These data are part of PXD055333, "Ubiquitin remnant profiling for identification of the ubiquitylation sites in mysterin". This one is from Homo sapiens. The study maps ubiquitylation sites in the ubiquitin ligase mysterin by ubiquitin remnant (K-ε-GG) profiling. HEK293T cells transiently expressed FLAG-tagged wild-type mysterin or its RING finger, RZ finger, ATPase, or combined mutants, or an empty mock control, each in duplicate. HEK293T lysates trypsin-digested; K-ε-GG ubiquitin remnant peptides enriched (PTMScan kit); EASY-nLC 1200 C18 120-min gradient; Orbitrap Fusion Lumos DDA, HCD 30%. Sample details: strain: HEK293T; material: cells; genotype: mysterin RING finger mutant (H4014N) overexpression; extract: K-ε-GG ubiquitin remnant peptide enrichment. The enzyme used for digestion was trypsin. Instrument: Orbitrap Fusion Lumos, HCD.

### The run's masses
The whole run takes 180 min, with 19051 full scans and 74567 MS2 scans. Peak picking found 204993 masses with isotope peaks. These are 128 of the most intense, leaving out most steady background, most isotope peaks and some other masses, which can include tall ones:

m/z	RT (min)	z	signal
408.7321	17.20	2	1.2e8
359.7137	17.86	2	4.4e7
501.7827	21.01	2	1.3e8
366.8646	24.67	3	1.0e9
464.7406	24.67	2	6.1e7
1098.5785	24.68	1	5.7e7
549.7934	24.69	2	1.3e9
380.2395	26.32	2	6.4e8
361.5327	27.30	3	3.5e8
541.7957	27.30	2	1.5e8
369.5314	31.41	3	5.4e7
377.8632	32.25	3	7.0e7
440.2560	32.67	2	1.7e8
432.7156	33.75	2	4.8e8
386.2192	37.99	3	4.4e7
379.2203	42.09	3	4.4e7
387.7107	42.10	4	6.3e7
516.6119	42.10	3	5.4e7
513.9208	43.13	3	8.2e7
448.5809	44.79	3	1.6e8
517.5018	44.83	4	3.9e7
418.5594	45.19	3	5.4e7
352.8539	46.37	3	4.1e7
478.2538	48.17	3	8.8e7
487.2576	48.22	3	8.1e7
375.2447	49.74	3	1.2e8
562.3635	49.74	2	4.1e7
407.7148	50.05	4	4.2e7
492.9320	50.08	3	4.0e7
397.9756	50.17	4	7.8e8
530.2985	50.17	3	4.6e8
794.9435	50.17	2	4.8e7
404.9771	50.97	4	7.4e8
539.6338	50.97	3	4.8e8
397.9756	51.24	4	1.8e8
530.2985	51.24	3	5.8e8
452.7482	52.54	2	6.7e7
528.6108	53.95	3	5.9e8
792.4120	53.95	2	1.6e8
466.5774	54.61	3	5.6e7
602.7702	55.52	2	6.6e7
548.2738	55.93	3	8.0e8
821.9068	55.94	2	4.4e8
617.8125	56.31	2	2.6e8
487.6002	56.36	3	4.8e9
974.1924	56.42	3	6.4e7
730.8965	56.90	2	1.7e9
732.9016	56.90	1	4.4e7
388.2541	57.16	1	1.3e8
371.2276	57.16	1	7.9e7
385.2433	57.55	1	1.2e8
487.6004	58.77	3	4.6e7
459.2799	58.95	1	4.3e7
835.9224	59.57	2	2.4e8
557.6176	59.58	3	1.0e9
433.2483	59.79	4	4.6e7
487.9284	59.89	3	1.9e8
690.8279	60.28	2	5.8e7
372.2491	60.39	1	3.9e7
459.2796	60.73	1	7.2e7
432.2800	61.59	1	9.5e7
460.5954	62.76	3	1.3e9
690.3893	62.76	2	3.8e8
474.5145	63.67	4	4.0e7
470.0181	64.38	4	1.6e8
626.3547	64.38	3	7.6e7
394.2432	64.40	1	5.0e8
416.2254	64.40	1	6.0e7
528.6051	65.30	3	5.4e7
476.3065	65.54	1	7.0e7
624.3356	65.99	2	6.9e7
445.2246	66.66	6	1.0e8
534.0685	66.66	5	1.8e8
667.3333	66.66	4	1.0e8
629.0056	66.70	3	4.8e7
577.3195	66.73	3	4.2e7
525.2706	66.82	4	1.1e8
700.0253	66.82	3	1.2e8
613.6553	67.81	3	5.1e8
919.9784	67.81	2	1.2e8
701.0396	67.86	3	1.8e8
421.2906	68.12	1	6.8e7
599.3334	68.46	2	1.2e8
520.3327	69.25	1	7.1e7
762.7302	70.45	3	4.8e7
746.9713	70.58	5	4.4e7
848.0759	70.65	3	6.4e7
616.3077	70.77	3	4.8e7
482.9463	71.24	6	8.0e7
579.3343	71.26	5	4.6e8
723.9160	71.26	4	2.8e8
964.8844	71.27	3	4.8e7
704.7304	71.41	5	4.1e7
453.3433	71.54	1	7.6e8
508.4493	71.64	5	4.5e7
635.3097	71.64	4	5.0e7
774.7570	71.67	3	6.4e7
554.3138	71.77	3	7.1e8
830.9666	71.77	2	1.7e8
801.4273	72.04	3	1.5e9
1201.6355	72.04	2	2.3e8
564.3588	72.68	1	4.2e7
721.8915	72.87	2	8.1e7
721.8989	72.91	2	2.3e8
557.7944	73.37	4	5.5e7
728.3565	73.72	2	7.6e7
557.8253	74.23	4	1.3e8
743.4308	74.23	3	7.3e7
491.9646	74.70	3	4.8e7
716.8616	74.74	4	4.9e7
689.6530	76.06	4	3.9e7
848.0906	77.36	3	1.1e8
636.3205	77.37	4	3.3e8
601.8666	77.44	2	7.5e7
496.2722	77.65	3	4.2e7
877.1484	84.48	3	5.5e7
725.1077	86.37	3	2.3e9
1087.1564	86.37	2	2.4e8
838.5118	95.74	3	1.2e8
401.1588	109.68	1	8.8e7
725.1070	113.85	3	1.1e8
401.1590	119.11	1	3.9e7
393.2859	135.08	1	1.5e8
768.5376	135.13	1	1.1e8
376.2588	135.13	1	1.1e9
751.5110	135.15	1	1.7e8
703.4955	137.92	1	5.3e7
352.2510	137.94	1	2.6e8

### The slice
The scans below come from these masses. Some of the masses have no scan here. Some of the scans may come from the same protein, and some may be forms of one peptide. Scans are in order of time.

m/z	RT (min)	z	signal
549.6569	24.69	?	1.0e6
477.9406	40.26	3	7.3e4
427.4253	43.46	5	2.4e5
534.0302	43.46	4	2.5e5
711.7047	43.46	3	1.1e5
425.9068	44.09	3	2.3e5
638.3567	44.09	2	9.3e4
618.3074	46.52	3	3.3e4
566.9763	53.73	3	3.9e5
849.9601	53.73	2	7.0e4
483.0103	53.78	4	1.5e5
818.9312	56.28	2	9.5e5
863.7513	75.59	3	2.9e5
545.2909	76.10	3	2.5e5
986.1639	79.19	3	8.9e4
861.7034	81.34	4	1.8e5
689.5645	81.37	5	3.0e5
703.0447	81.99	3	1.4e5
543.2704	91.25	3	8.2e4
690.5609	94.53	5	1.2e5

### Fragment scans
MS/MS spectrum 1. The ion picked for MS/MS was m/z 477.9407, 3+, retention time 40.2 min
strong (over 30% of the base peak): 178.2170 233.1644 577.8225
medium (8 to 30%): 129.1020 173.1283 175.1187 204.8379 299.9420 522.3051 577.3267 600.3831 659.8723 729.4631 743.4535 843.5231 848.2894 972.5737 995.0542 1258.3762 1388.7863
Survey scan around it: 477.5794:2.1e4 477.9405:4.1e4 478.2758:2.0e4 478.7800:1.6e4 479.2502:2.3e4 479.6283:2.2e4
Marked peaks: y1 +R 175.1187, y5 729.4631, y6 +N 843.5231, y7 +E 972.5737, y8++ +A 522.3051, y10++ +FQ 659.8723, y9-H2O++ 577.3267, y9-NH3++ 577.8225, a2 233.1644
Candidate sequences:
1. IFQAENAK(+114.04)IKR [50%]
2. IFQAENAKIK(+114.04)R [50%]
These differ only in where the modification sits.
Protein: Exocyst complex component 8 (EXOC8, Q8IYI6)

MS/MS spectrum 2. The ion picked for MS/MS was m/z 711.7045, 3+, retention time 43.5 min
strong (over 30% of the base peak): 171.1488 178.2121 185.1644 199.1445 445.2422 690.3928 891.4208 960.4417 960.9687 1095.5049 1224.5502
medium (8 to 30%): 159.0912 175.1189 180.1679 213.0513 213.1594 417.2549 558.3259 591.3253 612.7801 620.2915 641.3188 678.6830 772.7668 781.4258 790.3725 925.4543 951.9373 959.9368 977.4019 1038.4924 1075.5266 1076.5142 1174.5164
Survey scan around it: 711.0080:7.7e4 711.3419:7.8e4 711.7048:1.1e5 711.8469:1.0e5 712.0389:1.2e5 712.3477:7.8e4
Marked peaks: y1 +R 175.1189, y15++ 925.4543, y16++ +A 960.9687, y17+++ +I 678.6830, b2 +VI 213.1594, a2 185.1644
Candidate sequences:
1. VIAC(+57.02)QK(+114.04)TAHDSNVLHVAR [60%]
Protein: WD repeat-containing protein 41 (WDR41, Q9HAD4), if the peptide is right

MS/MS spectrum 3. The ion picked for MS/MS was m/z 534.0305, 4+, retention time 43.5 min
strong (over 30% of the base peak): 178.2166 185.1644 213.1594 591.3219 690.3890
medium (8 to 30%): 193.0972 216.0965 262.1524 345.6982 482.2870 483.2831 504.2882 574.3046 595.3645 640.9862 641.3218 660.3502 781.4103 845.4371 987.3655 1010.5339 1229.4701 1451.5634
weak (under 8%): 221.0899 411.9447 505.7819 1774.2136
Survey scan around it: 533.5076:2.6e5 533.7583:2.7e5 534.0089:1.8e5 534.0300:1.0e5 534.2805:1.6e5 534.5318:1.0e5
Marked peaks: y4 482.2870, y5 +L 595.3645, y9 1010.5339, y9++ 505.7819, y10++ +H 574.3046, y12++ +TA 660.3502, y13++ +K(+114.04) 781.4103, y14++ +Q 845.4371, y16+++ +AC(+57.02) 640.9862, b2 +VI 213.1594, a2 185.1644, y16+++ isotope 641.3218
Candidate sequences:
1. VIAC(+57.02)QK(+114.04)TAHDSNVLHVAR [90%]
Protein: WD repeat-containing protein 41 (WDR41, Q9HAD4)

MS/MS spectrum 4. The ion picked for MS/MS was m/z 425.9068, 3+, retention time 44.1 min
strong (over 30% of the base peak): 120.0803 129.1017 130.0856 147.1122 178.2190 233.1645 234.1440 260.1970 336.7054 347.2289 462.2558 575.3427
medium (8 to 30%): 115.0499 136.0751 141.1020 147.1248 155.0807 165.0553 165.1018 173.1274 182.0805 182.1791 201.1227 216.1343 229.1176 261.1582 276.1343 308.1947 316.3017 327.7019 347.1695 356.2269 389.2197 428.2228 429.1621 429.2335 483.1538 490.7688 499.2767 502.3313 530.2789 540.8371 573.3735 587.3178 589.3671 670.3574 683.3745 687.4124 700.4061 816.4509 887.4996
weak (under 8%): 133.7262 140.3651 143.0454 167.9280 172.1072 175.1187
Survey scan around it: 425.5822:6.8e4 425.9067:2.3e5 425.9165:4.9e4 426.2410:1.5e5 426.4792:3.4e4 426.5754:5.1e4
Marked peaks: y1 +K 147.1122, y2 +I 260.1970, y3 +K(+114.04) 502.3313, y4 +A 573.3735, y5 +N 687.4124, y6 +E 816.4509, y7 +A 887.4996, b2 +IF 261.1582, b3 +Q 389.2197, y1-H2O 129.1017, y1-NH3 130.0856, y8-H2O++ 499.2767, a2 233.1645, internal FQA 347.1695, internal NAK(+114.04) 428.2228, immonium F 120.0803
Candidate sequences:
1. IFQAENAK(+114.04)IK [99%]
Protein: Exocyst complex component 8 (EXOC8, Q8IYI6)

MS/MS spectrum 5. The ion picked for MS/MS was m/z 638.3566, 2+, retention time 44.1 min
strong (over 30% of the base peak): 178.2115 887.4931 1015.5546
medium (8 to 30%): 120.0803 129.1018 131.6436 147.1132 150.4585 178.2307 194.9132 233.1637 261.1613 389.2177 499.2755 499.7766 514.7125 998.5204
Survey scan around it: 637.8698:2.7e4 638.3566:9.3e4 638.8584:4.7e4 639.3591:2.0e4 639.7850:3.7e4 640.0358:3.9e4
The same neutral mass as scan 4, in a different charge state and at about the same time. Shared peaks include scan 4's b2, b3, y1 and y7.
Marked peaks: y1 +K 147.1132, y7 887.4931, y8 +Q 1015.5546, b2 +IF 261.1613, b3 +Q 389.2177, y1-H2O 129.1018, y8-H2O++ 499.2755, y8-NH3++ 499.7766, b8-H2O 998.5204, a2 233.1637, immonium F 120.0803
Candidate sequences:
1. IFQAENAK(+114.04)IK [90%]
Protein: Exocyst complex component 8 (EXOC8, Q8IYI6)

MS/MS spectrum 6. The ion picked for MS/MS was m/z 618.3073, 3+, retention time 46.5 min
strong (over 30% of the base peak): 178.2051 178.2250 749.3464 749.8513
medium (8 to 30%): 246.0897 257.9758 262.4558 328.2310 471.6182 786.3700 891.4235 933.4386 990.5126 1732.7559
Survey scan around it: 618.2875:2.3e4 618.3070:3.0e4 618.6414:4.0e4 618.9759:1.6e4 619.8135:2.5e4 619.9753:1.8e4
Marked peaks: y6 786.3700, y7 +F 933.4386, y12++ 749.3464, a2 328.2310, y12++ isotope 749.8513
Candidate sequences:
1. K(+114.04)LPC(+57.02)GHLFHNSC(+57.02)LR [60%]
Protein: E3 ubiquitin-protein ligase AMFR (AMFR, Q9UKV5), if the peptide is right

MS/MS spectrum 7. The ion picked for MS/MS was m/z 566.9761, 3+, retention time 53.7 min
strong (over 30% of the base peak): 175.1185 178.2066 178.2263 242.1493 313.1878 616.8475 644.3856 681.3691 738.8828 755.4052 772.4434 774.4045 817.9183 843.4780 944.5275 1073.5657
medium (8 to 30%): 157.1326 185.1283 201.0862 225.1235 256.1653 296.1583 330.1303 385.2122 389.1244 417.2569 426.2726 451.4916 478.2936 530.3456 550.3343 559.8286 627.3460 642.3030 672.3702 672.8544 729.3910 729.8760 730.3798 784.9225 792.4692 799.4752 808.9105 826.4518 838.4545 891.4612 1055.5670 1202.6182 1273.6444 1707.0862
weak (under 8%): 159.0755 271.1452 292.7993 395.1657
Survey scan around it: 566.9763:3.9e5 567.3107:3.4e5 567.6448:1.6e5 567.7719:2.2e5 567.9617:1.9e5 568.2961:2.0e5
Marked peaks: y1 +R 175.1185, y2 +K(+114.04) 417.2569, y3 +L 530.3456, y4 +N 644.3856, y5 +Q 772.4434, y6 +A 843.4780, y7 +T 944.5275, y8 +E 1073.5657, y9 +E 1202.6182, y10 +A 1273.6444, y12++ +AL 729.3910, b2 +IQ 242.1493, b3 +A 313.1878, b4 +L 426.2726, b7 +AEE 755.4052, y4-NH3 627.3460, y6-NH3 826.4518, y8-H2O 1055.5670, b2-NH3 225.1235, b3-NH3 296.1583, internal AL-CO 157.1326, internal AL 185.1283, internal AE 201.0862, internal ALA 256.1653, internal AEE 330.1303
Candidate sequences:
1. IQALAEETAQNLK(+114.04)R [99%]
Protein: Exocyst complex component 8 (EXOC8, Q8IYI6)

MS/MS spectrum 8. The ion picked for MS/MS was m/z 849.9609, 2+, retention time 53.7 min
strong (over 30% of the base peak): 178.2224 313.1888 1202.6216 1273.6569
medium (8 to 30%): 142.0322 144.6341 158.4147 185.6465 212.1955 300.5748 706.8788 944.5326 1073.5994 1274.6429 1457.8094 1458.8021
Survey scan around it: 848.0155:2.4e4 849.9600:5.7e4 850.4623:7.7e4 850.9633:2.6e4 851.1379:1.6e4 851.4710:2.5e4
Same neutral mass as scan 7, in a different charge state and at about the same time. Shared peaks include that scan's b3, y7, y9 and y10.
Marked peaks: y7 944.5326, y9 +EE 1202.6216, y10 +A 1273.6569, b3 +IQA 313.1888
Candidate sequences:
1. IQALAEETAQNLK(+114.04)R [90%]
Protein: Exocyst complex component 8 (EXOC8, Q8IYI6)

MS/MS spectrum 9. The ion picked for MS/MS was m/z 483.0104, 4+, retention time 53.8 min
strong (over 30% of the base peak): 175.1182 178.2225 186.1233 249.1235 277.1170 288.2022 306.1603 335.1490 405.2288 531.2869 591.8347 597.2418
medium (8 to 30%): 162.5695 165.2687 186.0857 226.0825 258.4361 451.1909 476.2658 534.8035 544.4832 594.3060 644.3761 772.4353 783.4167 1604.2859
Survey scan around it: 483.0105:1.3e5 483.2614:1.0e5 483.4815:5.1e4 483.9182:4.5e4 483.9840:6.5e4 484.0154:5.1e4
Marked peaks: y1 +R 175.1182, y2 +L 288.2022, y4 +QD 531.2869, y5 +L 644.3761, y6 +Q 772.4353, y9++ +PAK(+114.04) 591.8347, b2 +FE 277.1170, a2 249.1235, internal GK 186.1233
Candidate sequences:
1. FEEGVGKPAK(+114.04)QLQDLR [65%]
2. FEEGVGK(+114.04)PAKQLQDLR [20%]
These differ only in where the modification sits.
Protein: Exocyst complex component 8 (EXOC8, Q8IYI6)

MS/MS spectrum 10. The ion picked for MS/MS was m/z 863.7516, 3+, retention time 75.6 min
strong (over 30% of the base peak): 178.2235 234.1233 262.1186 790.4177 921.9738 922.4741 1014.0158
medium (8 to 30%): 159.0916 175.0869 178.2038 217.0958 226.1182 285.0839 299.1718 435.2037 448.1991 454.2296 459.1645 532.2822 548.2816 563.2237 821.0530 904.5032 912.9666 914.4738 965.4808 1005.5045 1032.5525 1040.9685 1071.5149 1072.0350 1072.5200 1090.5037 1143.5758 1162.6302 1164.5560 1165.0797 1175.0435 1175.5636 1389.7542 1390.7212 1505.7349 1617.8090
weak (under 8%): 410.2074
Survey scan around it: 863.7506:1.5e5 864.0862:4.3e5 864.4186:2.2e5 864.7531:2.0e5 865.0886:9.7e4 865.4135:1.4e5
Marked peaks: y3 +C(+57.02)QK 435.2037, y4 +L 548.2816, y5 +K(+114.04) 790.4177, y7 +EI 1032.5525, y12 1617.8090, y14++ +PQ 921.9738, y15++ +S 965.4808, y16++ +P 1014.0158, y17++ +D 1071.5149, y18++ +W 1164.5560, b2 +NF 262.1186, b3 +W 448.1991, b4 +D 563.2237, y8-NH3 1143.5758, y14-H2O++ 912.9666, y16-NH3++ 1005.5045, a2 234.1233, internal PQ 226.1182, internal PQLD 454.2296, immonium W 159.0916, y14++ isotope 922.4741
Candidate sequences:
1. NFWDPSPQLDTQQEIK(+114.04)LC(+57.02)QK [99%]
Protein: WD repeat-containing protein 41 (WDR41, Q9HAD4)

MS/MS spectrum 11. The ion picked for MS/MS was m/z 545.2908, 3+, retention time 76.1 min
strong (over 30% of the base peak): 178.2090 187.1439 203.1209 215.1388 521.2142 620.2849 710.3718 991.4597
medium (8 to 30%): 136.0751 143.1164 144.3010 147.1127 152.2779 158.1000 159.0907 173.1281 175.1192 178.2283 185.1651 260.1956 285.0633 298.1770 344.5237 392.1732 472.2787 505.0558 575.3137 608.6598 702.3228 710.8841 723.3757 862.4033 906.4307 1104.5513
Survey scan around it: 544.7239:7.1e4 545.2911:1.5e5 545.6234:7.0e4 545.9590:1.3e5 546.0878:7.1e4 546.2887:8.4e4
Marked peaks: y1 +R 175.1192, y3 +GC(+57.02) 392.1732, y4 +E 521.2142, y5 +V 620.2849, y7 +EK(+114.04) 991.4597, y8 +L 1104.5513, y11++ +TTL 710.3718, b2 +TL 215.1388, b3-H2O 298.1770, a2 187.1439
Candidate sequences:
1. TLTTLLEK(+114.04)VEGC(+57.02)R [99%]
Protein: Exocyst complex component 8 (EXOC8, Q8IYI6)

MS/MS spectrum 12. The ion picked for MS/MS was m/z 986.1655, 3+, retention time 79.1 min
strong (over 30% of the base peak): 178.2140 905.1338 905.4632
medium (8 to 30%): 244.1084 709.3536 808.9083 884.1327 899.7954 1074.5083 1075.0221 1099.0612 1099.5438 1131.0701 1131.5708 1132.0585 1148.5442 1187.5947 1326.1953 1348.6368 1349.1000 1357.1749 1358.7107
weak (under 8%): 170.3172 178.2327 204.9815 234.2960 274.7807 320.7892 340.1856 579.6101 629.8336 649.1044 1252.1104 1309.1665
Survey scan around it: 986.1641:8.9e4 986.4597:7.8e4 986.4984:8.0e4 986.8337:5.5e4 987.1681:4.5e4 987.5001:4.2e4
Marked peaks: y11 1187.5947, y16++ 808.9083, y19++ +C(+57.02)EK(+114.04) 1074.5083, y20++ +L 1131.0701, y22++ +EL 1252.1104, y24++ +PL 1357.1749, b2 +GW 244.1084, y20-CH4SO++ 1099.0612, y20++ isotope 1131.5708
Candidate sequences:
1. GWPLELLC(+57.02)EK(+114.04)SIGTANRPM(+15.99)GAGEALR [60%]
Protein: Interleukin enhancer-binding factor 3 (ILF3, Q12906), if the peptide is right

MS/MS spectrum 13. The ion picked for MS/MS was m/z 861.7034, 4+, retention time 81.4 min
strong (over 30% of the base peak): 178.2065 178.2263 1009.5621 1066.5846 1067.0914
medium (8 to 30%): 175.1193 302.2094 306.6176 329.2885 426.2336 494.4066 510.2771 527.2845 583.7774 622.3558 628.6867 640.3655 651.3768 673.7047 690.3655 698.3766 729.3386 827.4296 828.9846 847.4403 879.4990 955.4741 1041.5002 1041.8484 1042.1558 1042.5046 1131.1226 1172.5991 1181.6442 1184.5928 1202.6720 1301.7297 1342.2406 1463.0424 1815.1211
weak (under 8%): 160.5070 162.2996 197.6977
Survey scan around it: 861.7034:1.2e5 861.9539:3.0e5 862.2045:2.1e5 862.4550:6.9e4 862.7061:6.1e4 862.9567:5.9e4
Marked peaks: y1 +R 175.1193, y7 847.4403, y9 +LK(+114.04) 1202.6720, y10 +V 1301.7297, y10++ 651.3768, y13++ +ELL 828.9846, y14++ +T 879.4990, y16++ +PY 1009.5621, y17++ +N 1066.5846, b4 426.2336, b5 +T 527.2845, b6 +I 640.3655, b9 +GEE 955.4741, b11 +QT 1184.5928, b6-H2O 622.3558, y17++ isotope 1067.0914
Candidate sequences:
1. SPLQTIGEEQTQNPYTELLVLK(+114.04)AHHDIVR [90%]
Protein: WD repeat-containing protein 41 (WDR41, Q9HAD4)

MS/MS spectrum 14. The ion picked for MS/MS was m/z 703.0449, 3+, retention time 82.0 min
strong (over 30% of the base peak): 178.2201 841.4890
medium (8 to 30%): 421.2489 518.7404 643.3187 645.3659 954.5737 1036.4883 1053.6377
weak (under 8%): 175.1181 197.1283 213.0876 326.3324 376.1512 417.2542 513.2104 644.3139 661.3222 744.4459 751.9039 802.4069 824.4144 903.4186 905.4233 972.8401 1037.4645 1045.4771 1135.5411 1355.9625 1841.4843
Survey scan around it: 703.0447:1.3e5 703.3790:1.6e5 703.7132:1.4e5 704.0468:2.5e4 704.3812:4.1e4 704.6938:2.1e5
Marked peaks: y1 +R 175.1181, y2 +K(+114.04) 417.2542, y4 +VE 645.3659, y5 +V 744.4459, y6 +P 841.4890, y6++ 421.2489, y7 +L 954.5737, y8 +V 1053.6377, b6 661.3222, b6-H2O 643.3187, b6-NH3 644.3139, b9-H2O 1036.4883, b9-NH3 1037.4645, b10-H2O 1135.5411, internal PV 197.1283
Candidate sequences:
1. QNASFLYETVLPVVEK(+114.04)R [99%]
Protein: Exocyst complex component 8 (EXOC8, Q8IYI6)

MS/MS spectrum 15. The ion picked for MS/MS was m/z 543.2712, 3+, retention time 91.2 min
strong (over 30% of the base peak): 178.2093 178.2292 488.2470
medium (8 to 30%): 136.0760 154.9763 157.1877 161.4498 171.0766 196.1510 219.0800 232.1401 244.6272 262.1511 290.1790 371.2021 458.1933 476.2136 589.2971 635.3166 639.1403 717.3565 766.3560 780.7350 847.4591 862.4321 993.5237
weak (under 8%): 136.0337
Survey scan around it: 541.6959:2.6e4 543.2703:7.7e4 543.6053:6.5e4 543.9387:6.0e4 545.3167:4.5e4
Marked peaks: y2 +SR 262.1511, y4 +PE 488.2470, y4++ 244.6272, y5 +F 635.3166, y6 +M 766.3560, a2 219.0800
Candidate sequences:
1. DMFK(+114.04)LLMFPESR [90%]
Protein: Exocyst complex component 8 (EXOC8, Q8IYI6)

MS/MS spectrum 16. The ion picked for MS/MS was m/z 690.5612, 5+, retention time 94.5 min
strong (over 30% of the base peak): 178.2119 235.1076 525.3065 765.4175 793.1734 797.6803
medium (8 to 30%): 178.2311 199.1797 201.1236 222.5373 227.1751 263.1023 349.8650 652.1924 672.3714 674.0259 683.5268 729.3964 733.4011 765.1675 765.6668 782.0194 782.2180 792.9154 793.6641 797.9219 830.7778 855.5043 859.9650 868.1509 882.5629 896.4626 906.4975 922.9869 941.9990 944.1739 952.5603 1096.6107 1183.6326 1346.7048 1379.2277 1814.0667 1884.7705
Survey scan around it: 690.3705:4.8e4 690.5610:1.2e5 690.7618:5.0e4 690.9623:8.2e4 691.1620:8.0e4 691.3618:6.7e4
Marked peaks: y6 855.5043, y7 +P 952.5603, y8++ +P 525.3065, y14++ 859.9650, y21+++ 868.1509, y23+++ +DL 944.1739, b2 +DF 263.1023, a2 235.1076
Candidate sequences:
1. DFEGAVDLLDKLNHYLEDKPSPPPVK(+114.04)ELR [90%]
Protein: Exocyst complex component 8 (EXOC8, Q8IYI6)

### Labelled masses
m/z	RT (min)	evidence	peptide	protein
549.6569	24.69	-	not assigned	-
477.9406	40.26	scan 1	IFQAENAK(+114.04)IKR (site uncertain)	EXOC8
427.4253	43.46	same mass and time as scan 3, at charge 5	VIAC(+57.02)QK(+114.04)TAHDSNVLHVAR	WDR41
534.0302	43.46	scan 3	VIAC(+57.02)QK(+114.04)TAHDSNVLHVAR	WDR41
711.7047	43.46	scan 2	VIAC(+57.02)QK(+114.04)TAHDSNVLHVAR (uncertain)	WDR41, if the peptide is right
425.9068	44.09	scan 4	IFQAENAK(+114.04)IK	EXOC8
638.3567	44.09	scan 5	IFQAENAK(+114.04)IK	EXOC8
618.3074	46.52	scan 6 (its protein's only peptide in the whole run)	K(+114.04)LPC(+57.02)GHLFHNSC(+57.02)LR (uncertain)	AMFR, if the peptide is right (rests on one peptide)
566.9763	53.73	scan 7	IQALAEETAQNLK(+114.04)R	EXOC8
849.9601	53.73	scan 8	IQALAEETAQNLK(+114.04)R	EXOC8
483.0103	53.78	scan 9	FEEGVGKPAK(+114.04)QLQDLR (site uncertain)	EXOC8
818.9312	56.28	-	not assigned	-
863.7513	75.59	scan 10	NFWDPSPQLDTQQEIK(+114.04)LC(+57.02)QK	WDR41
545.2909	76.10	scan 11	TLTTLLEK(+114.04)VEGC(+57.02)R	EXOC8
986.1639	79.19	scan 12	GWPLELLC(+57.02)EK(+114.04)SIGTANRPM(+15.99)GAGEALR (uncertain)	ILF3, if the peptide is right
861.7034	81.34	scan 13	SPLQTIGEEQTQNPYTELLVLK(+114.04)AHHDIVR	WDR41
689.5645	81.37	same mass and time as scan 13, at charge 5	SPLQTIGEEQTQNPYTELLVLK(+114.04)AHHDIVR	WDR41
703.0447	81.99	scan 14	QNASFLYETVLPVVEK(+114.04)R	EXOC8
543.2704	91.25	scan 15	DMFK(+114.04)LLMFPESR	EXOC8
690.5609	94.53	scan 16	DFEGAVDLLDKLNHYLEDKPSPPPVK(+114.04)ELR	EXOC8

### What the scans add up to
- Scans 1, 4, 5, 7, 8, 9, 11, 14, 15 and 16: 8 peptides of Exocyst complex component 8 (EXOC8, Q8IYI6). These scans cover residues 48-61, 161-173, 249-271, 352-380 and 676-708 of its 725 residues.
- Scans 3, 10 and 13: 3 peptides of WD repeat-containing protein 41 (WDR41, Q9HAD4). These scans cover residues 19-47, 261-280 and 314-331 of its 459 residues. Scan 2 may belong here too.